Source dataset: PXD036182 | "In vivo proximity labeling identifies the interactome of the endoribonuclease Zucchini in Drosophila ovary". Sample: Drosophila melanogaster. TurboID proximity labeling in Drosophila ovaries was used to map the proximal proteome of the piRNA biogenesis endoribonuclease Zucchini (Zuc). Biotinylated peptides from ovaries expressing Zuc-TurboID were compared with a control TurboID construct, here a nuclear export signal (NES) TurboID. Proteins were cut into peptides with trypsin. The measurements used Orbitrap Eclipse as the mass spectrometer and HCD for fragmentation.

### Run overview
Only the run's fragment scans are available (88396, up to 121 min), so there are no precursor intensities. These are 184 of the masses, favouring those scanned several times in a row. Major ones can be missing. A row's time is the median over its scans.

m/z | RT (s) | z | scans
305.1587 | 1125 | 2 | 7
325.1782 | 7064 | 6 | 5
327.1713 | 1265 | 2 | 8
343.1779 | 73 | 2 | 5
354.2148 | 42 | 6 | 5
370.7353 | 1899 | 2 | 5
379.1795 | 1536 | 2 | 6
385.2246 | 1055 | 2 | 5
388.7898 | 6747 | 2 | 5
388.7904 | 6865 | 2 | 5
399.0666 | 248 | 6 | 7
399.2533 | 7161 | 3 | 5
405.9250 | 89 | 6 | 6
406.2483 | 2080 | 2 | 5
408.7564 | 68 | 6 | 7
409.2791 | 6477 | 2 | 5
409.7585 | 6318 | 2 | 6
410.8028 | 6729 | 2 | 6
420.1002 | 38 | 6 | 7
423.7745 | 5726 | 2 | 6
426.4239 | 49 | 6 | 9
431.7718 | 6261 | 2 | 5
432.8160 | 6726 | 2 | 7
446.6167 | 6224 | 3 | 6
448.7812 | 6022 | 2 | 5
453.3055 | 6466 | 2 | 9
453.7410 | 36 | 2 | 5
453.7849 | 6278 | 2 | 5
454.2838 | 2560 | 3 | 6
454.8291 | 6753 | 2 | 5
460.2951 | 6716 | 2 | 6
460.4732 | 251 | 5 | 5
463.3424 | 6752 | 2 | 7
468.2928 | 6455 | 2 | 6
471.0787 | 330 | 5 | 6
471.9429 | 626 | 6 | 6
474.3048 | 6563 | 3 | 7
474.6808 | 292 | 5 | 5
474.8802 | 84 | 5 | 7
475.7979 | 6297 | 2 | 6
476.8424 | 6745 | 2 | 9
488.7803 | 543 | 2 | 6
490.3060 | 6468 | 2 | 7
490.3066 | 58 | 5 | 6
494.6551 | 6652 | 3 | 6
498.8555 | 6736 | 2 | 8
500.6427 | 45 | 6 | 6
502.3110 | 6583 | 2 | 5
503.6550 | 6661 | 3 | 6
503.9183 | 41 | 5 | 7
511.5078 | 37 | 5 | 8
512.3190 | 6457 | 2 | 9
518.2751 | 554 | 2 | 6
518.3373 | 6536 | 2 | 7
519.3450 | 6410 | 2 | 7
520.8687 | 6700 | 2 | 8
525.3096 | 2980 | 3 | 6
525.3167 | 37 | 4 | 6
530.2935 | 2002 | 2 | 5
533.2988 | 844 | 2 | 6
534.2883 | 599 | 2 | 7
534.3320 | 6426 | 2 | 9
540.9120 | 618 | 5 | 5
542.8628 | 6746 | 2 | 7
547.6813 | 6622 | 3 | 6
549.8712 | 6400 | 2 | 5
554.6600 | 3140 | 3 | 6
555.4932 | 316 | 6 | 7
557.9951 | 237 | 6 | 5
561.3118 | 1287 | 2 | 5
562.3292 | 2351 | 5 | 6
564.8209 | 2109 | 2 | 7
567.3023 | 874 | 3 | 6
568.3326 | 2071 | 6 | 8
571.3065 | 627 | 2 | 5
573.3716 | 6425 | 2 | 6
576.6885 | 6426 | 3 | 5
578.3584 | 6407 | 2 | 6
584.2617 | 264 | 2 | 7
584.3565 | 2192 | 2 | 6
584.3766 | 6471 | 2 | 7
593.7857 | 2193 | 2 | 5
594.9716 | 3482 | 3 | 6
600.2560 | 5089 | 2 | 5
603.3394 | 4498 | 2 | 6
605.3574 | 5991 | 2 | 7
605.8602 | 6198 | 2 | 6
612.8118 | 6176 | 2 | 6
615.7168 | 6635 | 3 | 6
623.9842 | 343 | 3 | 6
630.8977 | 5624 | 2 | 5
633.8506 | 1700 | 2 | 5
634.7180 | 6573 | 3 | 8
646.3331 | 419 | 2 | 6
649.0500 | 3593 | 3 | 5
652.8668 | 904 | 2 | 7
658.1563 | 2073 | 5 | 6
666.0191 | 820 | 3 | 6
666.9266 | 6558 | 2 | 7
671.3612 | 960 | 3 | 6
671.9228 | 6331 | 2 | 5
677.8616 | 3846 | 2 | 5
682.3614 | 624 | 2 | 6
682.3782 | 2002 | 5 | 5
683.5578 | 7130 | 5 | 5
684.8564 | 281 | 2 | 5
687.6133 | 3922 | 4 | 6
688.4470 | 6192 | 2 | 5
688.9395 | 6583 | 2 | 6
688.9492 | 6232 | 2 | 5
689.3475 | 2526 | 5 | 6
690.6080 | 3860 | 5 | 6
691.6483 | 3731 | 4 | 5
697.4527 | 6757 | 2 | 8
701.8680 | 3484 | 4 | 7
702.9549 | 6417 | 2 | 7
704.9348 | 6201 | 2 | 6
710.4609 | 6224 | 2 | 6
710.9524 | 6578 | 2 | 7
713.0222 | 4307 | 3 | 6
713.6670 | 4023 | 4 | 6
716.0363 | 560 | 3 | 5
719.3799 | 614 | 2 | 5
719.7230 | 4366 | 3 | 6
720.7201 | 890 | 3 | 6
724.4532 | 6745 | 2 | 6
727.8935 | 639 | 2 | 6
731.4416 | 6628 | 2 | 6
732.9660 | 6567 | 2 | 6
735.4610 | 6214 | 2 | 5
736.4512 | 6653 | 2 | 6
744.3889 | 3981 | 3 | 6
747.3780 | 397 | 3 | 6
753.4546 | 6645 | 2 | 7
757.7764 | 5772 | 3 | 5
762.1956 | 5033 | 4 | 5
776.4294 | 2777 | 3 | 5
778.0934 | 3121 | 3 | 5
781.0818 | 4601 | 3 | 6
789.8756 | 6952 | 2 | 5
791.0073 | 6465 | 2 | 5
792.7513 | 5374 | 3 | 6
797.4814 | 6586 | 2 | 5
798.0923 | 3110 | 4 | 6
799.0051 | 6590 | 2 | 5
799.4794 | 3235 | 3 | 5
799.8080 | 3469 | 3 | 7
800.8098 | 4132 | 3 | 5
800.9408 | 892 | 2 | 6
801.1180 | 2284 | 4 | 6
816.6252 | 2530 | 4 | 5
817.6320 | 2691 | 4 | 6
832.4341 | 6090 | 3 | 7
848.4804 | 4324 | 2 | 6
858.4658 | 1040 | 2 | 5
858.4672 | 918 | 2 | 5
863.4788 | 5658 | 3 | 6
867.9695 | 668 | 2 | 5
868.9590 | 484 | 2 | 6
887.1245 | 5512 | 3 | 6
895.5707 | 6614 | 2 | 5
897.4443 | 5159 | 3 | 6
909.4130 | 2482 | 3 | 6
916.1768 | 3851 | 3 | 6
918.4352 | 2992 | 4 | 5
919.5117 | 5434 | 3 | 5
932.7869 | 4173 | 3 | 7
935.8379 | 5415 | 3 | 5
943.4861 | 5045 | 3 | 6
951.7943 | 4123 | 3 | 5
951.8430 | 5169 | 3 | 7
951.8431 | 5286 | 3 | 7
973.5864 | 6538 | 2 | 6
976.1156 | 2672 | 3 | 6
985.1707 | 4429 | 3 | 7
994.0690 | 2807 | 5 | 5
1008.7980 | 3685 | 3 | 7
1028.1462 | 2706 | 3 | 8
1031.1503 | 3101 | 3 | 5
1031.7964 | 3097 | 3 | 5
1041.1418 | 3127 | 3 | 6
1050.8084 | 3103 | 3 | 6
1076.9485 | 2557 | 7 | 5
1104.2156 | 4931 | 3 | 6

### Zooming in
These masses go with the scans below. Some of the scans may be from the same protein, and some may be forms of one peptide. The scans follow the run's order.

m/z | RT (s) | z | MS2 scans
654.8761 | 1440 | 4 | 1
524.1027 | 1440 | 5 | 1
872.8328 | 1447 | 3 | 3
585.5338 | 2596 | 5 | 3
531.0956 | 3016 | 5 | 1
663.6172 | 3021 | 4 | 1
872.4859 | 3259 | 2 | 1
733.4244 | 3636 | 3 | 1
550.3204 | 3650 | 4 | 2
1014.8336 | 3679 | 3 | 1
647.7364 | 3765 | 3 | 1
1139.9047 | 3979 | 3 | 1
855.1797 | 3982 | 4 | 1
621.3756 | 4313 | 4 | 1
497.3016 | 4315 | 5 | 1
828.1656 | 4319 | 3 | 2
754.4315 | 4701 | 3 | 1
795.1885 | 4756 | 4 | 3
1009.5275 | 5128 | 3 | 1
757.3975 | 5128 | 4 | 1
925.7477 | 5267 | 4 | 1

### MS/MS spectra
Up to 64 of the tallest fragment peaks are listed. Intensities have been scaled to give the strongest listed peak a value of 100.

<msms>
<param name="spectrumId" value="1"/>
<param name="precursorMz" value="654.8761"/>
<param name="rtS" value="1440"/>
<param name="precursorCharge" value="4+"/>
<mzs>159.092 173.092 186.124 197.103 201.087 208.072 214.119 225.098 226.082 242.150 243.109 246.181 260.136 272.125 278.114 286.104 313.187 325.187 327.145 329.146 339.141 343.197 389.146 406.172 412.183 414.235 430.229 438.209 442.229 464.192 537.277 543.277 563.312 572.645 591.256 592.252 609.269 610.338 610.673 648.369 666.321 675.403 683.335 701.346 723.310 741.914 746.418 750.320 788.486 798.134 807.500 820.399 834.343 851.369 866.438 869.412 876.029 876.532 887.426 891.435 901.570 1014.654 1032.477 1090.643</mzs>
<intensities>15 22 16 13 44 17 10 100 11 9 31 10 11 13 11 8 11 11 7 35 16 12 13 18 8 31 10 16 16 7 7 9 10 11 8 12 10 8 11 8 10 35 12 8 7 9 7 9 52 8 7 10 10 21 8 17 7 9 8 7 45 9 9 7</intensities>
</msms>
Labelled peaks:
246.181,y2+ +VK
675.403,y6+
788.486,y7+ +L
901.570,y8+ +L
1014.654,y9+ +I
807.500,y14++
876.029,y15++ +H
798.134,y21+++
225.098,b2+ +SH
339.141,b3+ +N
438.209,b4+ +V
537.277,b5+ +V
666.321,b6+ +E
866.438,b8+ +SL
572.645,b15+++
610.338,b16+++ +L
260.136,b5-H2O++
197.103,a2+
313.187,NVV internal
325.187,TQL-H2O internal
343.197,TQL internal
430.229,LSTQ internal
442.229,NVVE internal
610.673,b16+++ M+1
876.532,y15++ M+1
Possible identities:
  SHNVVESLHSKKQQILLSTQLVK | 99%
Protein: T-complex protein 1 subunit epsilon (CCT5, Q7KKI0)

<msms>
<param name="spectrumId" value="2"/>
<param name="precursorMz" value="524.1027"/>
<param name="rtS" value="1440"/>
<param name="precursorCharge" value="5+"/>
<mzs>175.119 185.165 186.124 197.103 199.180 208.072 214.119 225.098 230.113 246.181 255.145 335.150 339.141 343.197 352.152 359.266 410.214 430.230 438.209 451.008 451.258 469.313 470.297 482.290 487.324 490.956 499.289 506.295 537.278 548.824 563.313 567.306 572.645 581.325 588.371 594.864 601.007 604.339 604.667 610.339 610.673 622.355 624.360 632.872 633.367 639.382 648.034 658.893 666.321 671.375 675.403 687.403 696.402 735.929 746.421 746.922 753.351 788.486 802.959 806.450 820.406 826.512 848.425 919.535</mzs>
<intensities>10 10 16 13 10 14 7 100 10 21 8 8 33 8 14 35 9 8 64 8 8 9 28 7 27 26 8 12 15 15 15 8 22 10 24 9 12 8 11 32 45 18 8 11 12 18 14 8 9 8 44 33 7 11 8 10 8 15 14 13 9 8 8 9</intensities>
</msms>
The same neutral mass as scan 1, in a different charge state and at about the same time. Recurring here: that scan's b4+, b5+, b6+, b15+++, b16+++, y2+, y6+ and y7+.
Labelled peaks:
246.181,y2+ +VK
359.266,y3+ +L
487.324,y4+ +Q
588.371,y5+ +T
675.403,y6+ +S
788.486,y7+ +L
225.098,b2+ +SH
339.141,b3+ +N
438.209,b4+ +V
537.278,b5+ +V
666.321,b6+ +E
753.351,b7+ +S
572.645,b15+++
610.339,b16+++ +L
648.034,b17+++ +L
469.313,y4-H2O+
470.297,y4-NH3+
848.425,b8-H2O+
197.103,a2+
410.214,a4+
186.124,NV-CO internal
214.119,NV internal
230.113,TQ internal
343.197,TQL internal
430.230,LSTQ internal
610.673,b16+++ M+1
Possible identities:
  SHNVVESLHSKKQQILLSTQLVK | 99%
Protein: T-complex protein 1 subunit epsilon (CCT5, Q7KKI0)

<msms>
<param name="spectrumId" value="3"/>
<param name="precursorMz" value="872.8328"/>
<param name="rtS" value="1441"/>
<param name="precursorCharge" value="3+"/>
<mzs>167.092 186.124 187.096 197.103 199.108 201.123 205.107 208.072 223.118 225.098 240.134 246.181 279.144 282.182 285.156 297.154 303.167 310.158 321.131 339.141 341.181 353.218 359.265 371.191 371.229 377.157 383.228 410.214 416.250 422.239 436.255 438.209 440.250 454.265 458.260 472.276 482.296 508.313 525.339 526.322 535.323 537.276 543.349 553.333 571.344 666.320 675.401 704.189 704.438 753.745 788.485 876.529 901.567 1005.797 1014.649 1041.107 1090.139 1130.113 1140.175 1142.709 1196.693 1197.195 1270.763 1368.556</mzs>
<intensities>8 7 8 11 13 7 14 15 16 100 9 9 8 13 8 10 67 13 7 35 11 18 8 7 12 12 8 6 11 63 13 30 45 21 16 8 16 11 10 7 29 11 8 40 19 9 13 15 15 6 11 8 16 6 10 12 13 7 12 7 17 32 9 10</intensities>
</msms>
Same neutral mass as scan 2, at another charge and at about the same time. Shared peaks include that scan's b3+, b4+, b5+, b6+, y2+, y3+, y6+ and y7+.
Labelled peaks:
246.181,y2+ +VK
359.265,y3+ +L
675.401,y6+ +STQ
788.485,y7+ +L
901.567,y8+ +L
1014.649,y9+ +I
1142.709,y10+ +Q
1270.763,y11+ +Q
1090.139,y19++
1196.693,y21++ +NV
225.098,b2+ +SH
339.141,b3+ +N
438.209,b4+ +V
537.276,b5+ +V
666.320,b6+ +E
571.344,y5-NH3+
321.131,b3-H2O+
197.103,a2+
410.214,a4+
1197.195,y21++ M+1
Possible identities:
  SHNVVESLHSKKQQILLSTQLVK | 99%
Protein: T-complex protein 1 subunit epsilon (CCT5, Q7KKI0)

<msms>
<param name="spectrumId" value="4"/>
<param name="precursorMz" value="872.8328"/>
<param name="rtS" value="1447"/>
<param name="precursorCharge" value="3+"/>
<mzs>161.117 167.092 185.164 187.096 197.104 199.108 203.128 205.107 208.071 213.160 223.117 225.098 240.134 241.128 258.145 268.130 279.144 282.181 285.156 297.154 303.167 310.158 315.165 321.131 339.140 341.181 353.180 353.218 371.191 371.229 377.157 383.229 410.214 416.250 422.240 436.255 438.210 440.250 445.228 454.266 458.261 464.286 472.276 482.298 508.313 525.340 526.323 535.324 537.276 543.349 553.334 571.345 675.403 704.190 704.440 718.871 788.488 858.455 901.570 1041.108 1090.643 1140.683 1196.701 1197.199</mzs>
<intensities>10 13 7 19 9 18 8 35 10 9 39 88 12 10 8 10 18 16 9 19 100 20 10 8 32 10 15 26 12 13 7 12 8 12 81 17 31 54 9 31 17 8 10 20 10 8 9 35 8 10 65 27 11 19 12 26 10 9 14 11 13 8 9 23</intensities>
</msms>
The same precursor as scan 3 and at about the same time. Shared peaks include scan 3's b2+, b3+, b4+, b5+, y6+, y7+, y8+ and y21++.
Labelled peaks:
675.403,y6+
788.488,y7+ +L
901.570,y8+ +L
1196.701,y21++
225.098,b2+ +SH
339.140,b3+ +N
438.210,b4+ +V
537.276,b5+ +V
858.455,b15++
571.345,y5-NH3+
321.131,b3-H2O+
197.104,a2+
410.214,a4+
1197.199,y21++ M+1
Possible identities:
  SHNVVESLHSKKQQILLSTQLVK | 90%
Protein: T-complex protein 1 subunit epsilon (CCT5, Q7KKI0)

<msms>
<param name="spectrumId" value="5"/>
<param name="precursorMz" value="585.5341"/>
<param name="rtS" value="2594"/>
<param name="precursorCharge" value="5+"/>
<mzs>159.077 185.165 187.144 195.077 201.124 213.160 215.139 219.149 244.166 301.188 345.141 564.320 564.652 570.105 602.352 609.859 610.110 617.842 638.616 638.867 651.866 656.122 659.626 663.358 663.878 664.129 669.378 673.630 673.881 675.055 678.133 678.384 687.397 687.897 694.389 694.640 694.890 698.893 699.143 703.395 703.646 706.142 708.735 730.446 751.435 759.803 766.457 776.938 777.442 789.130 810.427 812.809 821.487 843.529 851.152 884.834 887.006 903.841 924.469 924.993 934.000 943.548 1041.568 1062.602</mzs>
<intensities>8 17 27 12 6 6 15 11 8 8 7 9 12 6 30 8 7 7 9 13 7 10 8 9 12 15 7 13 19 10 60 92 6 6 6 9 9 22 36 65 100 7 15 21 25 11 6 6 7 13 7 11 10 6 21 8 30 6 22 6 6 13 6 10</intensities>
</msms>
Labelled peaks:
244.166,y2+ +PK
301.188,y3+ +G
602.352,y6+ +TSL
730.446,y7+ +K
843.529,y8+ +L
821.487,y16++
887.006,y17++ +M
943.548,y18++ +I
675.055,y19+++ +H
1062.602,y20++ +T
708.735,y20+++
751.435,y21+++ +K
789.130,y22+++ +I
812.809,y23+++ +A
851.152,y24+++ +D
884.834,y25+++ +T
903.841,y26+++ +G
215.139,b2+ +IT
187.144,a2+
345.141,GTDA internal
Possible identities:
  ITGTDAIKTHIMAARQIASTLKTSLGPK | 99%
Protein: T-complex protein 1 subunit epsilon (CCT5, Q7KKI0)

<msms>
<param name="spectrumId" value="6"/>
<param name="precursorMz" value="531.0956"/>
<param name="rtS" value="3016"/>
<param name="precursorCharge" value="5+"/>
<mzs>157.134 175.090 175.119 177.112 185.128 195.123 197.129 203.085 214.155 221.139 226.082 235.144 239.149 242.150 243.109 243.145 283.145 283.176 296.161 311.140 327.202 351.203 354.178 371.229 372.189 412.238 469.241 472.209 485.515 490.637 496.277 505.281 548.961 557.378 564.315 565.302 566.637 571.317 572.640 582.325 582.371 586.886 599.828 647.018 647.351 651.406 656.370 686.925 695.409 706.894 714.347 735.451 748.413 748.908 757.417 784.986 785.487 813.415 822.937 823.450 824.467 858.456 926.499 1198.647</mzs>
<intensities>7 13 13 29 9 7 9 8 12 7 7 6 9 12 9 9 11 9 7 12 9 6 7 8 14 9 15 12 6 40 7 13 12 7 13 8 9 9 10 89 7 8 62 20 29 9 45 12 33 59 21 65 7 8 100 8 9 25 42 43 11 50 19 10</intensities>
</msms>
Labelled peaks:
175.119,y1+ +R
472.209,y3+ +C[Carbamidomethyl]H
714.347,y5+ +NK
813.415,y6+ +V
926.499,y7+ +I
571.317,y9++ +SK
1198.647,y10+ +G
599.828,y10++
656.370,y11++ +L
706.894,y12++ +T
757.417,y13++ +T
505.281,y13+++
822.937,y14++ +M
548.961,y14+++
858.456,y15++ +A
572.640,y15+++
243.145,b2+ +NK
372.189,b3+ +E
469.241,b4+ +P
582.325,b5+ +L
695.409,b6+ +I
412.238,b7++ +Q
748.413,y13-H2O++
748.908,y13-NH3++
354.178,b3-H2O+
564.315,b5-H2O+
565.302,b5-NH3+
157.134,IA-CO internal
175.090,AM-CO internal
185.128,IA internal
203.085,AM internal
214.155,IQ-CO internal
242.150,IQ internal
327.202,IVN internal
Possible identities:
  NKEPLIQIAMTTLGSKIVNKC[Carbamidomethyl]HR | 99%
Protein: T-complex protein 1 subunit epsilon (CCT5, Q7KKI0)

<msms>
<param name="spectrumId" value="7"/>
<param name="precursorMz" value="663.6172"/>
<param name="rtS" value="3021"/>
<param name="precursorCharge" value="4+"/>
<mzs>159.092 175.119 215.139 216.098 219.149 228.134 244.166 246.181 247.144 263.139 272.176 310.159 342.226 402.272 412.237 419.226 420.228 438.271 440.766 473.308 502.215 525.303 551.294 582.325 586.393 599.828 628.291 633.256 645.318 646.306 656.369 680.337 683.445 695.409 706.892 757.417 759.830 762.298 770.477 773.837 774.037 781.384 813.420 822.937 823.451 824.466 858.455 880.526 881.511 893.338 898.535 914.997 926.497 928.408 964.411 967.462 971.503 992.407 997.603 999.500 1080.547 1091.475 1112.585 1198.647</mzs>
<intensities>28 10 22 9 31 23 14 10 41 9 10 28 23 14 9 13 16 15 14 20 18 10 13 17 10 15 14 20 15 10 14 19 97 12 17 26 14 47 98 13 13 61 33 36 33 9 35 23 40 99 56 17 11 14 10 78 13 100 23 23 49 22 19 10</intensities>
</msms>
The same neutral mass as scan 6, in a different charge state and at about the same time. Shared peaks include scan 6's y7+, y10+, y10++, y11++, y12++, y13++, y14++ and y15++.
Labelled peaks:
175.119,y1+ +R
813.420,y6+
926.497,y7+ +I
1198.647,y10+ +GSK
599.828,y10++
656.369,y11++ +L
706.892,y12++ +T
757.417,y13++ +T
822.937,y14++ +M
858.455,y15++ +A
914.997,y16++ +I
582.325,b5+
695.409,b6+ +I
412.237,b7++ +Q
Possible identities:
  NKEPLIQIAMTTLGSKIVNKC[Carbamidomethyl]HR | 99%
Protein: T-complex protein 1 subunit epsilon (CCT5, Q7KKI0)
Probably co-isolated: FVIWTESAFAR/2 at m/z 663.84, with b2+ 247.144, y5+ 551.294, y6+ 680.337, y7+ 781.384, y8+ 967.462, y9+ 1080.547

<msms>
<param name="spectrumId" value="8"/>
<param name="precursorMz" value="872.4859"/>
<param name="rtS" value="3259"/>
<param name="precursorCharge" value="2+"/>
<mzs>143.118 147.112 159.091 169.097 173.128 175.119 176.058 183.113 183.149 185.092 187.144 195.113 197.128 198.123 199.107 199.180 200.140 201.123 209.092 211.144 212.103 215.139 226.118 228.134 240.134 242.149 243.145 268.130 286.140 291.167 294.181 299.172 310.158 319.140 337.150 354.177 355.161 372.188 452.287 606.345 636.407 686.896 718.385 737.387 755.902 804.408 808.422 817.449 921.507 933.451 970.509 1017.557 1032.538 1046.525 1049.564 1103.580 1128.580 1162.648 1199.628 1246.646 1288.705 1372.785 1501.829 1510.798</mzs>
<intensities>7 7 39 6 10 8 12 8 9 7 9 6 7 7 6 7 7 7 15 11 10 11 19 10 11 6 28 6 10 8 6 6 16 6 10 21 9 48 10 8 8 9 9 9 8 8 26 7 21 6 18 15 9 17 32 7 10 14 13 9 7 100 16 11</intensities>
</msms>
Relative to scan 6, the neutral mass is about 907.48 Da lighter. Shared peaks include that scan's b2+ and b3+. Shifted by that mass: scan 6's y10+ to 291.167 (y3+ here).
Labelled peaks:
147.112,y1+ +K
291.167,y3+ +GS
606.345,y6+ +TTL
737.387,y7+ +M
808.422,y8+ +A
921.507,y9+ +I
1049.564,y10+ +Q
1162.648,y11+ +I
1372.785,y13+ +PL
686.896,y13++
1501.829,y14+ +E
243.145,b2+ +NK
372.188,b3+ +E
1032.538,y10-NH3+
226.118,b2-NH3+
354.177,b3-H2O+
355.161,b3-NH3+
183.149,PL-CO internal
187.144,TL-CO internal
197.128,TL-H2O internal
211.144,PL internal
215.139,TL internal
242.149,IQ internal
452.287,PLIQ internal
636.407,PLIQIA internal
Possible identities:
  NKEPLIQIAMTTLGSK | 99%
Protein: T-complex protein 1 subunit epsilon (CCT5, Q7KKI0)

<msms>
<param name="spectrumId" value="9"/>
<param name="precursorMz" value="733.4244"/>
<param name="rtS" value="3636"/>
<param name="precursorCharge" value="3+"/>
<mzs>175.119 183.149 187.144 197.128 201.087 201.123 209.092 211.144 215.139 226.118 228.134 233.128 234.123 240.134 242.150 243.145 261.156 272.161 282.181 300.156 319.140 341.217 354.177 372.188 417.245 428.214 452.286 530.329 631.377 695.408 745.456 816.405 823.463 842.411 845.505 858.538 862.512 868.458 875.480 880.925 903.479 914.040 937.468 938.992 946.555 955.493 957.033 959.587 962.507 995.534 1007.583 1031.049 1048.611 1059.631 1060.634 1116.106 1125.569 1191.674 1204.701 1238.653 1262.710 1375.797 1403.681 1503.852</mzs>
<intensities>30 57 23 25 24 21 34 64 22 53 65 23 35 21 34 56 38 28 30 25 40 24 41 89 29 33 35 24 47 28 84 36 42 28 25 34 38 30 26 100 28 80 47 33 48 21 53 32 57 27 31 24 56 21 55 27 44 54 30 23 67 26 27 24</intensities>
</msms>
Against scan 6, the neutral mass is about 453.19 Da lighter. Recurring here: scan 6's b2+, b3+ and b6+. Moved by the same mass: scan 6's y5+ to 261.156 (y2+ here), y10+ to 745.456 (y7+ here).
Labelled peaks:
261.156,y2+ +NK
745.456,y7+
858.538,y8+ +L
959.587,y9+ +T
1060.634,y10+ +T
1191.674,y11+ +M
1262.710,y12+ +A
1375.797,y13+ +I
1503.852,y14+ +Q
914.040,y17++ +PLI
243.145,b2+ +NK
372.188,b3+ +E
695.408,b6+ +PLI
823.463,b7+ +Q
1007.583,b9+ +IA
226.118,b2-NH3+
354.177,b3-H2O+
272.161,TLG internal
452.286,PLIQ internal
Possible identities:
  NKEPLIQIAMTTLGSKIVNK | 99%
Protein: T-complex protein 1 subunit epsilon (CCT5, Q7KKI0)

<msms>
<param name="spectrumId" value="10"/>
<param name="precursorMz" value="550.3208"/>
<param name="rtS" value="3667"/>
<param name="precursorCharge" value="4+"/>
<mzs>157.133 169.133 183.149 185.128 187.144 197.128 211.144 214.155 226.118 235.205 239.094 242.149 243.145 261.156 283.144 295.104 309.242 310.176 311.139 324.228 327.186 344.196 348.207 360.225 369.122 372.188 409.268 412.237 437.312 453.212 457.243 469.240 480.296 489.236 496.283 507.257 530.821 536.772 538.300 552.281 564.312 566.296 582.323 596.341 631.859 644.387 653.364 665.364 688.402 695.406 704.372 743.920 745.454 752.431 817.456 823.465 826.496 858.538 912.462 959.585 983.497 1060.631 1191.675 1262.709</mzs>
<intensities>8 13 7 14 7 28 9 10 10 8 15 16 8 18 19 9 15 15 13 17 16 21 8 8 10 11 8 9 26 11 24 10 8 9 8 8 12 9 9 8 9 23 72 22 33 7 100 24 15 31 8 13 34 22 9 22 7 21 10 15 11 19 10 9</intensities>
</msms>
Same neutral mass as scan 9, at another charge. Recurring here: scan 9's b7+, y2+, y7+, y8+, y9+, y10+, y11+ and y12+.
Labelled peaks:
261.156,y2+ +NK
360.225,y3+ +V
745.454,y7+
858.538,y8+ +L
959.585,y9+ +T
480.296,y9++
1060.631,y10+ +T
530.821,y10++
1191.675,y11+ +M
596.341,y11++
1262.709,y12+ +A
631.859,y12++
688.402,y13++ +I
752.431,y14++ +Q
243.145,b2+ +NK
372.188,b3+ +E
469.240,b4+ +P
582.323,b5+ +L
695.406,b6+ +I
348.207,b6++
823.465,b7+ +Q
412.237,b7++
743.920,y14-NH3++
226.118,b2-NH3+
564.312,b5-H2O+
344.196,a3+
157.133,IA-CO internal
183.149,PL-CO internal
185.128,IA internal
211.144,PL internal
214.155,IQ-CO internal
242.149,IQ internal
324.228,PLI internal
Possible identities:
  NKEPLIQIAMTTLGSKIVNK | 99%
Protein: T-complex protein 1 subunit epsilon (CCT5, Q7KKI0)

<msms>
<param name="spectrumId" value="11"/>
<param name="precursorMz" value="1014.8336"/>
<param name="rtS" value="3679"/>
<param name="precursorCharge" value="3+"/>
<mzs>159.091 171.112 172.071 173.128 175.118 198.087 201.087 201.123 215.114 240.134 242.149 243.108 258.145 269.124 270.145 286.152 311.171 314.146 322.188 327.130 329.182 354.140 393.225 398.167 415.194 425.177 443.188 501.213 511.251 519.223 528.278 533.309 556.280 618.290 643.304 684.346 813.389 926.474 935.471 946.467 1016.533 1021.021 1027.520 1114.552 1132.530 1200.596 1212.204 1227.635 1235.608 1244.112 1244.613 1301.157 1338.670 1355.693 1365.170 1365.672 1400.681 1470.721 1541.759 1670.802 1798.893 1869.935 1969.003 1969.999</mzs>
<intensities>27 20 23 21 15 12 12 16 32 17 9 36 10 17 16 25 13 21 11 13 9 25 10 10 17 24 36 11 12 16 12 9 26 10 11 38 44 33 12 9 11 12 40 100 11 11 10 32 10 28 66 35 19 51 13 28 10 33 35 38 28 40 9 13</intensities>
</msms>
Labelled peaks:
175.118,y1+ +R
322.188,y2+ +F
393.225,y3+ +A
684.346,y5+ +QY
813.389,y6+ +E
926.474,y7+ +L
1027.520,y8+ +T
1114.552,y9+ +S
1227.635,y10+ +L
1355.693,y11+ +Q
1470.721,y12+ +D
1541.759,y13+ +A
1670.802,y14+ +E
1798.893,y15+ +K
1869.935,y16+ +A
935.471,y16++
1969.003,y17+ +V
1200.596,y21++
1365.170,y24++ +EIS
172.071,b3+ +GGG
243.108,b4+ +A
314.146,b5+ +A
443.188,b6+ +E
643.304,b8+ +IS
1244.112,b25++
1338.670,y11-NH3+
425.177,b6-H2O+
215.114,a4+
286.152,a5+
415.194,a6+
171.112,AV internal
173.128,IS-CO internal
201.087,AE internal
201.123,IS internal
240.134,KE-H2O internal
242.149,QL internal
258.145,KE internal
311.171,AKE-H2O internal
329.182,AKE internal
1244.613,b25++ M+1
1365.672,y24++ M+1
1969.999,y17+ M+1
Possible identities:
  GGGAAEISC[Carbamidomethyl]SLAVAKEADQLSTLEQYAFR | 99%
Protein: T-complex protein 1 subunit epsilon (CCT5, Q7KKI0)

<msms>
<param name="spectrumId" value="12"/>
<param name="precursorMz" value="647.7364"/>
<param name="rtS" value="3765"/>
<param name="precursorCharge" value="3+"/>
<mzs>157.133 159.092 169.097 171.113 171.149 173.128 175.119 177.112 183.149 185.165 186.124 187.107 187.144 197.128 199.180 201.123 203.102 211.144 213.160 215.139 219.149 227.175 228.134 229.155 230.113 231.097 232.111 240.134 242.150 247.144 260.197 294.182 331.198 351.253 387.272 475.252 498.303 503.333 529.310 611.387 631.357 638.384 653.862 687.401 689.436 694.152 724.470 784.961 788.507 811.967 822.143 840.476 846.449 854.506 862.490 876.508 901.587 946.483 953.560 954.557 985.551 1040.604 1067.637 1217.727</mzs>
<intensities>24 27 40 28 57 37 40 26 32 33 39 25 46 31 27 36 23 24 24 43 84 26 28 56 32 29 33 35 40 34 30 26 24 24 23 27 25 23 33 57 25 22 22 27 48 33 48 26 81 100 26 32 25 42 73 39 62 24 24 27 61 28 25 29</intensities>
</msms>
Labelled peaks:
260.197,y2+ +LK
187.144,y3++ +I
689.436,y5+ +K[Carbamidomethyl]M
788.507,y6+ +V
901.587,y7+ +L
1217.727,y10+ +STQ
498.303,b4+
611.387,b5+ +L
724.470,b6+ +L
1040.604,b9+ +STQ
784.961,b13++
240.134,b2-NH3+
Possible identities:
  KQQILLSTQLVK[Carbamidomethyl]MILK | 55%
  KQQILLSTQLVKM[Carbamidomethyl]ILK | 15%
Protein: T-complex protein 1 subunit epsilon (CCT5, Q7KKI0), if the peptide is right

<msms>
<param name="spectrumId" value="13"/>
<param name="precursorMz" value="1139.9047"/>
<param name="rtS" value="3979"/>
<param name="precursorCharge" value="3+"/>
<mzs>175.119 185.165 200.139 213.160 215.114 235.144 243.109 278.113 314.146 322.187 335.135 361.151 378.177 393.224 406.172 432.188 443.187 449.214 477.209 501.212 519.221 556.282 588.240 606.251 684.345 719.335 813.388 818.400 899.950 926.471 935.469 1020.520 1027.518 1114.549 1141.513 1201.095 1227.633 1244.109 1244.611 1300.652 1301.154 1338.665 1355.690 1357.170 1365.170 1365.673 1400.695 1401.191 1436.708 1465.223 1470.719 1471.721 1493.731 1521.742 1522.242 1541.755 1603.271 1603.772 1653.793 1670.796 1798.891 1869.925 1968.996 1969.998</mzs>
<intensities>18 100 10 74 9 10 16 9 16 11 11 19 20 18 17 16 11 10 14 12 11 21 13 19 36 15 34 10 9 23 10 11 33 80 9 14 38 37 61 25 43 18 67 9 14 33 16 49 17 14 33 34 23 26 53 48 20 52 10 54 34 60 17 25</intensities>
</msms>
Compared with scan 11, the neutral mass is about 375.21 Da heavier. Recurring here: that scan's y12+, y13+, y14+, y15+, y16+, y16++, y17+ and y24++. Moved by the same mass: that scan's b6+ to 818.400 (b9+ here).
Labelled peaks:
175.119,y1+ +R
322.187,y2+ +F
393.224,y3+ +A
556.282,y4+ +Y
684.345,y5+ +Q
813.388,y6+ +E
926.471,y7+ +L
1027.518,y8+ +T
1114.549,y9+ +S
1227.633,y10+ +L
1355.690,y11+ +Q
1470.719,y12+ +D
1541.755,y13+ +A
1670.796,y14+ +E
1798.891,y15+ +K
899.950,y15++
1869.925,y16+ +A
935.469,y16++
1968.996,y17+ +V
1020.520,y18++ +A
1244.109,y22++
1300.652,y23++ +I
1365.170,y24++ +E
1400.695,y25++ +A
1521.742,y29++
1603.271,y30++ +Y
213.160,b2+ +IV
818.400,b9+
1338.665,y11-NH3+
185.165,a2+
200.139,AK internal
243.109,GGGA internal
278.113,YGG internal
335.135,YGGG internal
361.151,ISC[Carbamidomethyl] internal
432.188,C[Carbamidomethyl]SLA internal
1244.611,y22++ M+1
1301.154,y23++ M+1
1365.673,y24++ M+1
1401.191,y25++ M+1
1471.721,y12+ M+1
1522.242,y29++ M+1
1603.772,y30++ M+1
1969.998,y17+ M+1
Possible identities:
  IVYGGGAAEISC[Carbamidomethyl]SLAVAKEADQLSTLEQYAFR | 99%
Protein: T-complex protein 1 subunit epsilon (CCT5, Q7KKI0)

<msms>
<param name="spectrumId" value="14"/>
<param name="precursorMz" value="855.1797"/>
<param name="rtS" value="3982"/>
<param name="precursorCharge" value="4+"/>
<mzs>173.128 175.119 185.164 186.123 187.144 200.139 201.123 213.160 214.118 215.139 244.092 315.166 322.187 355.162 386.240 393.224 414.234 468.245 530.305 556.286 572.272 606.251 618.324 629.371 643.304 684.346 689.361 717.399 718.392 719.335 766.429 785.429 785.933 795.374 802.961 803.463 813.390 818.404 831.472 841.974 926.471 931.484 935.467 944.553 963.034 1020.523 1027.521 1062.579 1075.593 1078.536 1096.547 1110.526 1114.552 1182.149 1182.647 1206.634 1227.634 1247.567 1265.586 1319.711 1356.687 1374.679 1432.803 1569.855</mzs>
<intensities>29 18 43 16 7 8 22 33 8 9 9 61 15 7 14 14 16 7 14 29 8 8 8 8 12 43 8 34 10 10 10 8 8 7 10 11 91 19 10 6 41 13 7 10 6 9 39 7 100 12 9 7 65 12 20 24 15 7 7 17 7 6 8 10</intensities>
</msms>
Same neutral mass as scan 13, in a different charge state and at about the same time. The peaks in common include scan 13's y5+, y6+, y7+, y8+, y9+, y10+, y16++ and y18++.
Labelled peaks:
175.119,y1+ +R
322.187,y2+ +F
393.224,y3+ +A
556.286,y4+ +Y
684.346,y5+ +Q
813.390,y6+ +E
926.471,y7+ +L
1027.521,y8+ +T
1114.552,y9+ +S
1227.634,y10+ +L
935.467,y16++
1020.523,y18++ +AV
213.160,b2+ +IV
618.324,b7+
689.361,b8+ +A
818.404,b9+ +E
931.484,b10+ +I
1265.586,b13+ +SC[Carbamidomethyl]S
795.374,y6-H2O+
1096.547,y9-H2O+
1247.567,b13-H2O+
185.164,a2+
173.128,IS-CO internal
187.144,TL-CO internal
200.139,AK internal
201.123,IS internal
215.139,TL internal
244.092,DQ internal
Possible identities:
  IVYGGGAAEISC[Carbamidomethyl]SLAVAKEADQLSTLEQYAFR | 99%
Protein: T-complex protein 1 subunit epsilon (CCT5, Q7KKI0)

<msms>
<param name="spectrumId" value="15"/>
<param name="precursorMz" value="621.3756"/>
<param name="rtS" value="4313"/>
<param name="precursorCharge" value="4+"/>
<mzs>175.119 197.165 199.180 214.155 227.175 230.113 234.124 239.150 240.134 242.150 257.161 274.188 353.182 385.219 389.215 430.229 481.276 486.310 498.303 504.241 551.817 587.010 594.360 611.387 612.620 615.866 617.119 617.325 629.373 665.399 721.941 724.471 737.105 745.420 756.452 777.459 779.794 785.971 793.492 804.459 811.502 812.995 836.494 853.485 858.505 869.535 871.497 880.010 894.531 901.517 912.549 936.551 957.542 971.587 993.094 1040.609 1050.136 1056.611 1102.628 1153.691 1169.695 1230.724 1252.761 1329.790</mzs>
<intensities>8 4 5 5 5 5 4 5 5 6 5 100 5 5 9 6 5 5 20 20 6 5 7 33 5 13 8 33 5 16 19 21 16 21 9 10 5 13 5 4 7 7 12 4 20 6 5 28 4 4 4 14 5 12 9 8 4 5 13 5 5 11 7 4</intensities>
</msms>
Labelled peaks:
175.119,y1+ +R
274.188,y2+ +V
389.215,y3+ +D
504.241,y4+ +D
617.325,y5+ +I
745.420,y6+ +K
858.505,y7+ +L
971.587,y8+ +I
1102.628,y9+ +M
551.817,y9++
1230.724,y10+ +K
615.866,y10++
1329.790,y11+ +V
665.399,y11++
721.941,y12++ +L
785.971,y13++ +Q
836.494,y14++ +T
880.010,y15++ +S
587.010,y15+++
936.551,y16++ +L
993.094,y17++ +L
257.161,b2+ +KQ
385.219,b3+ +Q
498.303,b4+ +I
611.387,b5+ +L
724.471,b6+ +L
811.502,b7+ +S
912.549,b8+ +T
1040.609,b9+ +Q
1153.691,b10+ +L
1252.761,b11+ +V
756.452,b13++ +KM
812.995,b14++ +I
869.535,b15++ +L
737.105,b19+++
777.459,y13-NH3++
871.497,y15-NH3++
239.150,b2-H2O+
240.134,b2-NH3+
481.276,b4-NH3+
594.360,b5-NH3+
793.492,b7-H2O+
617.119,p-NH3++++
199.180,IL-CO internal
214.155,QI-CO internal
227.175,IL internal
230.113,TQ internal
242.150,QI internal
430.229,LSTQ internal
486.310,KMIL internal
Possible identities:
  KQQILLSTQLVKMILKIDDVR | 99%
Protein: T-complex protein 1 subunit epsilon (CCT5, Q7KKI0)

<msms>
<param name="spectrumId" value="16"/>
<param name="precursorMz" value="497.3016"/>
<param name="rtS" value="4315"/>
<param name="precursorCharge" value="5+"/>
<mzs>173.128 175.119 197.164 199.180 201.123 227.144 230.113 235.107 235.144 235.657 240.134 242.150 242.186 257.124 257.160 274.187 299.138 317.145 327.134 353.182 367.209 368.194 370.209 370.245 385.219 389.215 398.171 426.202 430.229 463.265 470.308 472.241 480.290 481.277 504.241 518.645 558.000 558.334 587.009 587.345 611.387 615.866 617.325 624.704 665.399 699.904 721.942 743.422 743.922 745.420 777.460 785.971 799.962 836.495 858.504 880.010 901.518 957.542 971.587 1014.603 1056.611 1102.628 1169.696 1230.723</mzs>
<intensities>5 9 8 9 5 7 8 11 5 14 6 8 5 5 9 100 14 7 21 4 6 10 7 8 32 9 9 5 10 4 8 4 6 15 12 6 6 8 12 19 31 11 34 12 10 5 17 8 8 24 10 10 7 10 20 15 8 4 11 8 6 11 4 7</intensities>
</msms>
Same neutral mass as scan 15, at another charge and at about the same time. The peaks in common include that scan's y10+, y10++, y11++, y12++, y13++, y14++, y15++ and y15+++.
Labelled peaks:
175.119,y1+ +R
274.187,y2+ +V
389.215,y3+ +D
504.241,y4+ +D
617.325,y5+ +I
745.420,y6+ +K
858.504,y7+ +L
971.587,y8+ +I
1102.628,y9+ +M
1230.723,y10+ +K
615.866,y10++
665.399,y11++ +V
721.942,y12++ +L
785.971,y13++ +Q
836.495,y14++ +T
558.000,y14+++
880.010,y15++ +S
587.009,y15+++
624.704,y16+++ +L
257.160,b2+ +KQ
385.219,b3+ +Q
611.387,b5+ +IL
777.460,y13-NH3++
240.134,b2-NH3+
367.209,b3-H2O+
368.194,b3-NH3+
480.290,b4-H2O+
481.277,b4-NH3+
173.128,LS-CO internal
201.123,LS internal
230.113,TQ internal
242.150,QI internal
242.186,LK internal
257.124,QQ internal
299.138,STQ-H2O internal
317.145,STQ internal
370.209,QQI internal
430.229,LSTQ internal
472.241,KIDD internal
558.334,y14+++ M+1
587.345,y15+++ M+1
Possible identities:
  KQQILLSTQLVKMILKIDDVR | 99%
Protein: T-complex protein 1 subunit epsilon (CCT5, Q7KKI0)

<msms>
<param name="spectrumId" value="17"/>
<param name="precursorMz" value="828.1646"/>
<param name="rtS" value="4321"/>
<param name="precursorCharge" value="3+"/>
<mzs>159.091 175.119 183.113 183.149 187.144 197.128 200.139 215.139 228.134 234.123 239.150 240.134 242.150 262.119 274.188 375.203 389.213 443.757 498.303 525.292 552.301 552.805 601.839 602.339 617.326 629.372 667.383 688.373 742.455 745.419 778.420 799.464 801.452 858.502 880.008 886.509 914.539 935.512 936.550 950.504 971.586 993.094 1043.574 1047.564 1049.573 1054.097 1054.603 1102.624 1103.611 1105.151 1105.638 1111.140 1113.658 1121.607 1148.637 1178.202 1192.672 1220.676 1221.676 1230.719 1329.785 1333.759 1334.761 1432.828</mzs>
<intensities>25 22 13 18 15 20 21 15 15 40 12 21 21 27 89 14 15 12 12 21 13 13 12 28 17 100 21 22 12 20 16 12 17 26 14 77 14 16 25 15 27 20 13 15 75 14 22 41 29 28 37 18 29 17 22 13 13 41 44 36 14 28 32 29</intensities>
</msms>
The same neutral mass as scan 16, in a different charge state and at about the same time. The peaks in common include that scan's y3+, y5+, y6+, y7+, y8+, y9+, y10+ and y15++.
Labelled peaks:
175.119,y1+ +R
274.188,y2+ +V
389.213,y3+ +D
617.326,y5+ +ID
745.419,y6+ +K
858.502,y7+ +L
971.586,y8+ +I
1102.624,y9+ +M
1230.719,y10+ +K
1329.785,y11+ +V
880.008,y15++
936.550,y16++ +L
993.094,y17++ +L
1113.658,y19++ +QI
498.303,b4+
1105.151,b19++
239.150,b2-H2O+
240.134,b2-NH3+
Possible identities:
  KQQILLSTQLVKMILKIDDVR | 99%
Protein: T-complex protein 1 subunit epsilon (CCT5, Q7KKI0)

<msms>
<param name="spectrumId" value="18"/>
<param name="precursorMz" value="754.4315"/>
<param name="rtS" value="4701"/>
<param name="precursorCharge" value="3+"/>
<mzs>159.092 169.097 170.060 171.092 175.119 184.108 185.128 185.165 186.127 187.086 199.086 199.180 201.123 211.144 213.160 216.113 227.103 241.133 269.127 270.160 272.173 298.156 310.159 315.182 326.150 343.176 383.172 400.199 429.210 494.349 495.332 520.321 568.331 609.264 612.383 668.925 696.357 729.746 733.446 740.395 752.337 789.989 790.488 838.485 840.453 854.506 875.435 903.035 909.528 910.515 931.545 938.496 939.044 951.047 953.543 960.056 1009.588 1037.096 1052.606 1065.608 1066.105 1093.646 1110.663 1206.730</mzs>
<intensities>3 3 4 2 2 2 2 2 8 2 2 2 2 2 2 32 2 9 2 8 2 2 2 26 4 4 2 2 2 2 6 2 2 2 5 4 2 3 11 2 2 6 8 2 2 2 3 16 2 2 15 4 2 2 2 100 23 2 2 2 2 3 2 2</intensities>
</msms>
Labelled peaks:
175.119,y1+ +R
272.173,y2+ +P
520.321,y10++
1110.663,y11+ +A
612.383,y12++ +I
668.925,y13++ +L
733.446,y14++ +E
789.989,y15++ +I
854.506,y16++ +E
903.035,y17++ +P
931.545,y18++ +G
960.056,y19++ +G
1009.588,y20++ +V
343.176,b2+ +[Carbamidomethyl]-WV
400.199,b3+ +G
838.485,y8-NH3+
909.528,y9-NH3+
1093.646,y11-NH3+
1206.730,y12-NH3+
951.047,y19-H2O++
216.113,a1+
315.182,a2+
185.128,IA internal
185.165,IV-CO internal
213.160,IV internal
227.103,PE internal
159.092,W immonium
790.488,y15++ M+1
Possible identities:
  [Carbamidomethyl]-WVGGPEIELIAIATGGRIVPR | 55%
Protein: T-complex protein 1 subunit epsilon (CCT5, Q7KKI0), if the peptide is right

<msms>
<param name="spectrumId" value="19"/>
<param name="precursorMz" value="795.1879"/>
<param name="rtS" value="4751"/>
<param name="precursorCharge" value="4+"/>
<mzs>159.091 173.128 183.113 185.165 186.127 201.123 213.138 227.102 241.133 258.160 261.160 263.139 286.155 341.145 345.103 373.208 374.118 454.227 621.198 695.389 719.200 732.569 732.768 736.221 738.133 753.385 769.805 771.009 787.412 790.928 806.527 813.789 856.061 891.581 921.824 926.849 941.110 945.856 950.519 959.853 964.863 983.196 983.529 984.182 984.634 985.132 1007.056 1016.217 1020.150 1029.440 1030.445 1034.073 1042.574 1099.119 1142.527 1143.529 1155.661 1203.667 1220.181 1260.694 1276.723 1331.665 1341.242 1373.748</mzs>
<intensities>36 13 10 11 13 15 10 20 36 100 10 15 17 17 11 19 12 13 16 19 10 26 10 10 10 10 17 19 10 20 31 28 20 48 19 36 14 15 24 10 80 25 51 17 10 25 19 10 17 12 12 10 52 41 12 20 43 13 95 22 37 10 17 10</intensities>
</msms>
Labelled peaks:
373.208,y3+ +PEK
950.519,y17++
1007.056,y18++ +I
1042.574,y19++ +A
695.389,y19+++
1099.119,y20++ +I
1155.661,y21++ +L
1220.181,y22++ +E
813.789,y22+++
1276.723,y23++ +I
1341.242,y24++ +E
926.849,y25+++ +P
945.856,y26+++ +G
964.863,y27+++ +G
286.155,b2+ +WV
1260.694,b12-H2O+
258.160,a2+
790.928,p-NH3++++
227.102,PE internal
341.145,GGPE internal
159.091,W immonium
Possible identities:
  WVGGPEIELIAIATGGRIVPRFEELTPEK | 90%
Protein: T-complex protein 1 subunit epsilon (CCT5, Q7KKI0)

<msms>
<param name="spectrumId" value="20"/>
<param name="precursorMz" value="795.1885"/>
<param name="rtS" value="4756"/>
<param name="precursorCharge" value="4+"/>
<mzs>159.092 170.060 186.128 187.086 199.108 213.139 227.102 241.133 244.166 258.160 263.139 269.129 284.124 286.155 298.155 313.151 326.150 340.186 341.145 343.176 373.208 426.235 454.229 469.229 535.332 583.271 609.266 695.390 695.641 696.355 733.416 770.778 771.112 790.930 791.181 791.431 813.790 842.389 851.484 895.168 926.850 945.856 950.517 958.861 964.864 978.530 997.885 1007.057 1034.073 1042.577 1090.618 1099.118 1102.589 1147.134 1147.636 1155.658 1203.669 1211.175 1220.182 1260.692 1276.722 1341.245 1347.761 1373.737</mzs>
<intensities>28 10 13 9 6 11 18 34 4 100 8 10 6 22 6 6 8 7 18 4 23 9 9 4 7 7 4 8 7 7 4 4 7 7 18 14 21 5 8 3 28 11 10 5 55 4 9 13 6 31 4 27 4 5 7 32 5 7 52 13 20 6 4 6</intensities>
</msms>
Same precursor as scan 19 and at about the same time. Recurring here: scan 19's y21++, y22++, y22+++, y23++, y24++, y25+++, y26+++ and y27+++.
Labelled peaks:
373.208,y3+ +PEK
950.517,y17++
1007.057,y18++ +I
1042.577,y19++ +A
695.390,y19+++
1099.118,y20++ +I
1155.658,y21++ +L
770.778,y21+++
1220.182,y22++ +E
813.790,y22+++
1276.722,y23++ +I
851.484,y23+++
1341.245,y24++ +E
926.850,y25+++ +P
945.856,y26+++ +G
964.864,y27+++ +G
997.885,y28+++ +V
286.155,b2+ +WV
343.176,b3+ +G
1211.175,y22-H2O++
1260.692,b12-H2O+
258.160,a2+
790.930,p-NH3++++
199.108,TP internal
227.102,PE internal
284.124,GPE internal
340.186,PEI internal
341.145,GGPE internal
469.229,PEIE internal
159.092,W immonium
771.112,y21+++ M+1
791.181,p-NH3++++ M+1
791.431,p-NH3++++ M+2
Possible identities:
  WVGGPEIELIAIATGGRIVPRFEELTPEK | 90%
Protein: T-complex protein 1 subunit epsilon (CCT5, Q7KKI0)

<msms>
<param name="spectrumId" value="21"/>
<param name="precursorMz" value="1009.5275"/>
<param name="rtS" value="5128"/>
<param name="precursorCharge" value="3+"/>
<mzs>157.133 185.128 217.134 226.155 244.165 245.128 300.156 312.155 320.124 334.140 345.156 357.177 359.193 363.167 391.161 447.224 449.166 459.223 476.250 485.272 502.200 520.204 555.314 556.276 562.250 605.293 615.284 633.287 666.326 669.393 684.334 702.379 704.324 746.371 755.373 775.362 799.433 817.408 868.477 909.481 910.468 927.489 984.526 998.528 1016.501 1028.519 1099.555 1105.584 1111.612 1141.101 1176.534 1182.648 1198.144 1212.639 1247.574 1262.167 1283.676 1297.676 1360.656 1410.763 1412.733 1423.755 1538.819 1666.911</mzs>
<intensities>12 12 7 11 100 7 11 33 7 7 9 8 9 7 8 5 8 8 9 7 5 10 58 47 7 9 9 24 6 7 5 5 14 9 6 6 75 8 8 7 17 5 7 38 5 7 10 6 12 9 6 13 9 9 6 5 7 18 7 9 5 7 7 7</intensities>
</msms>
Labelled peaks:
244.165,y2+ +PK
359.193,y3+ +D
555.314,y5+ +PV
702.379,y6+ +F
799.433,y7+ +P
927.489,y8+ +Q
998.528,y9+ +A
1111.612,y10+ +I
1182.648,y11+ +A
1297.676,y12+ +D
1410.763,y13+ +L
1538.819,y14+ +Q
1666.911,y15+ +K
1105.584,y20++
1141.101,y21++ +A
1262.167,y23++ +EL
185.128,b2+ +IA
300.156,b3+ +D
357.177,b4+ +G
633.287,b6+ +FE
746.371,b7+ +L
817.408,b8+ +A
1016.501,b10+ +AQ
1176.534,b11+ +C[Carbamidomethyl]
1247.574,b12+ +A
1360.656,b13+ +I
226.155,y2-H2O+
909.481,y8-H2O+
910.468,y8-NH3+
157.133,a2+
605.293,a6+
217.134,PF-CO internal
245.128,PF internal
312.155,PVD internal
320.124,DGF internal
334.140,GFE internal
345.156,C[Carbamidomethyl]AI internal
391.161,ADGF internal
447.224,GFEL internal
449.166,DGFE internal
459.223,FPVD internal
485.272,KQLD internal
556.276,PFPVD internal
Possible identities:
  IADGFELAAQC[Carbamidomethyl]AIKQLDAIAQPFPVDPK | 99%
Protein: T-complex protein 1 subunit epsilon (CCT5, Q7KKI0)

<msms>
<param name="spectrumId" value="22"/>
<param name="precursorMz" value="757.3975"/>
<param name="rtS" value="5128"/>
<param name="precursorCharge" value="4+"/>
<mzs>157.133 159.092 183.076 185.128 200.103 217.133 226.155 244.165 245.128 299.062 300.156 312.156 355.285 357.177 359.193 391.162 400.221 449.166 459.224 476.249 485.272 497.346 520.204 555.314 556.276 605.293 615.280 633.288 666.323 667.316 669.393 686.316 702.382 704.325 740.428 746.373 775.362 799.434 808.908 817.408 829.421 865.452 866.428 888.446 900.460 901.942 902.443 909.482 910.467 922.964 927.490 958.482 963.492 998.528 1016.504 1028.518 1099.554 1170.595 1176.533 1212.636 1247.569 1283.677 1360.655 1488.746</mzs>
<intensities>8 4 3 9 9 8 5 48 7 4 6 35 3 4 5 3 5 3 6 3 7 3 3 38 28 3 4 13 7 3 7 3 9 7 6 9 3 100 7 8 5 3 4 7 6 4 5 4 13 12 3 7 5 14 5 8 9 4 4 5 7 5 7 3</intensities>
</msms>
The same neutral mass as scan 21, at another charge and at about the same time. The peaks in common include that scan's b13+, y2+, y3+, y5+, y6+, y7+, y8+ and y9+.
Labelled peaks:
244.165,y2+ +PK
359.193,y3+ +D
555.314,y5+ +PV
702.382,y6+ +F
799.434,y7+ +P
400.221,y7++
927.490,y8+ +Q
998.528,y9+ +A
185.128,b2+ +IA
300.156,b3+ +D
357.177,b4+ +G
633.288,b6+ +FE
746.373,b7+ +L
817.408,b8+ +A
888.446,b9+ +A
1016.504,b10+ +Q
1176.533,b11+ +C[Carbamidomethyl]
1247.569,b12+ +A
1360.655,b13+ +I
1488.746,b14+ +K
808.908,b15++ +Q
865.452,b16++ +L
922.964,b17++ +D
958.482,b18++ +A
226.155,y2-H2O+
909.482,y8-H2O+
910.467,y8-NH3+
615.280,b6-H2O+
157.133,a2+
605.293,a6+
200.103,AQ internal
217.133,PF-CO internal
245.128,PF internal
312.156,PVD internal
391.162,ADGF internal
449.166,DGFE internal
459.224,FPVD internal
485.272,KQLD internal
556.276,PFPVD internal
Possible identities:
  IADGFELAAQC[Carbamidomethyl]AIKQLDAIAQPFPVDPK | 99%
Protein: T-complex protein 1 subunit epsilon (CCT5, Q7KKI0)

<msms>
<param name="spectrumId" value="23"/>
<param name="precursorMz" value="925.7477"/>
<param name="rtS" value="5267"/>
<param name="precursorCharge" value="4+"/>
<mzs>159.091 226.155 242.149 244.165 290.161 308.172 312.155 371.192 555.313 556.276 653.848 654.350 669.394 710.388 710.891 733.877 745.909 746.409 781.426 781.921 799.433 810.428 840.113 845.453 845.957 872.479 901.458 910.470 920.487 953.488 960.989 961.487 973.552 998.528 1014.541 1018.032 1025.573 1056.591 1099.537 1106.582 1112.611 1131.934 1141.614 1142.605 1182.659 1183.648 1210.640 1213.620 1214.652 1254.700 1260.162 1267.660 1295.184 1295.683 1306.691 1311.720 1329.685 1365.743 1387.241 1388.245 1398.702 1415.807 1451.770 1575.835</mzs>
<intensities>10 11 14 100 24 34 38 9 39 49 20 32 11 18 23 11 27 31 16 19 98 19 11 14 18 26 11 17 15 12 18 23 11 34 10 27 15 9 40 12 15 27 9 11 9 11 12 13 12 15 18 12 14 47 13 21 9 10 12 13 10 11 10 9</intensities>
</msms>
Against scan 22, the neutral mass is about 673.40 Da heavier. Recurring here: that scan's y2+, y5+, y7+ and y9+. Moved by the same mass, divided by the ion's charge: that scan's b3+ to 973.552 (b9+ here), b6+ to 1306.691 (b12+ here), b18++ to 1295.184 (b24++ here).
Labelled peaks:
244.165,y2+ +PK
555.313,y5+ +PVD
799.433,y7+ +PF
998.528,y9+ +AQ
1182.659,y11+ +AI
308.172,b3+ +GIH
973.552,b9+
1306.691,b12+ +GFE
653.848,b12++
710.388,b13++ +L
745.909,b14++ +A
781.426,b15++ +A
845.453,b16++ +Q
960.989,b18++ +C[Carbamidomethyl]A
840.113,b23+++
1295.184,b24++ +A
1387.241,b26++ +IA
226.155,y2-H2O+
910.470,y8-NH3+
290.161,b3-H2O+
242.149,QL internal
312.155,PVD internal
371.192,DAIA internal
556.276,PFPVD internal
654.350,b12++ M+1
710.891,b13++ M+1
746.409,b14++ M+1
781.921,b15++ M+1
845.957,b16++ M+1
961.487,b18++ M+1
Possible identities:
  GIHPIRIADGFELAAQC[Carbamidomethyl]AIKQLDAIAQPFPVDPK | 90%
Protein: T-complex protein 1 subunit epsilon (CCT5, Q7KKI0)

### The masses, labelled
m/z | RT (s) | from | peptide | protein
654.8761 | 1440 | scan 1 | SHNVVESLHSKKQQILLSTQLVK | CCT5
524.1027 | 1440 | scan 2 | SHNVVESLHSKKQQILLSTQLVK | CCT5
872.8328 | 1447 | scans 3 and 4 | SHNVVESLHSKKQQILLSTQLVK | CCT5
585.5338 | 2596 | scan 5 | ITGTDAIKTHIMAARQIASTLKTSLGPK | CCT5
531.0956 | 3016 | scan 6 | NKEPLIQIAMTTLGSKIVNKC[Carbamidomethyl]HR | CCT5
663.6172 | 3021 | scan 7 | NKEPLIQIAMTTLGSKIVNKC[Carbamidomethyl]HR | CCT5
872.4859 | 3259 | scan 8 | NKEPLIQIAMTTLGSK | CCT5
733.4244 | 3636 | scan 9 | NKEPLIQIAMTTLGSKIVNK | CCT5
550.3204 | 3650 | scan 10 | NKEPLIQIAMTTLGSKIVNK | CCT5
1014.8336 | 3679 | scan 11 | GGGAAEISC[Carbamidomethyl]SLAVAKEADQLSTLEQYAFR | CCT5
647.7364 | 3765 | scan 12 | KQQILLSTQLVK[Carbamidomethyl]MILK (uncertain) | CCT5, if the peptide is right
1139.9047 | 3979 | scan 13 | IVYGGGAAEISC[Carbamidomethyl]SLAVAKEADQLSTLEQYAFR | CCT5
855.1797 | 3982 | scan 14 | IVYGGGAAEISC[Carbamidomethyl]SLAVAKEADQLSTLEQYAFR | CCT5
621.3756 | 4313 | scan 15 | KQQILLSTQLVKMILKIDDVR | CCT5
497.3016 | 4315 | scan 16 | KQQILLSTQLVKMILKIDDVR | CCT5
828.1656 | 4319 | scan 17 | KQQILLSTQLVKMILKIDDVR | CCT5
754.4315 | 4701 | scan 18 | [Carbamidomethyl]-WVGGPEIELIAIATGGRIVPR (uncertain) | CCT5, if the peptide is right
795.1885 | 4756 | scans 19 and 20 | WVGGPEIELIAIATGGRIVPRFEELTPEK | CCT5
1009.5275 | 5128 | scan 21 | IADGFELAAQC[Carbamidomethyl]AIKQLDAIAQPFPVDPK | CCT5
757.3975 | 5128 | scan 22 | IADGFELAAQC[Carbamidomethyl]AIKQLDAIAQPFPVDPK | CCT5
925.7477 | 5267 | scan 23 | GIHPIRIADGFELAAQC[Carbamidomethyl]AIKQLDAIAQPFPVDPK | CCT5

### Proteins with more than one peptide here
- Scans 1, 2, 3, 4, 5, 6, 7, 8, 9, 10, 11, 13, 14, 15, 16, 17, 19, 20, 21, 22 and 23: 11 peptides of T-complex protein 1 subunit epsilon (CCT5, Q7KKI0). These scans cover residues 29-56, 128-184, 325-353, 419-450 and 504-535 of its 542 residues. Scans 12 and 18 may belong here too.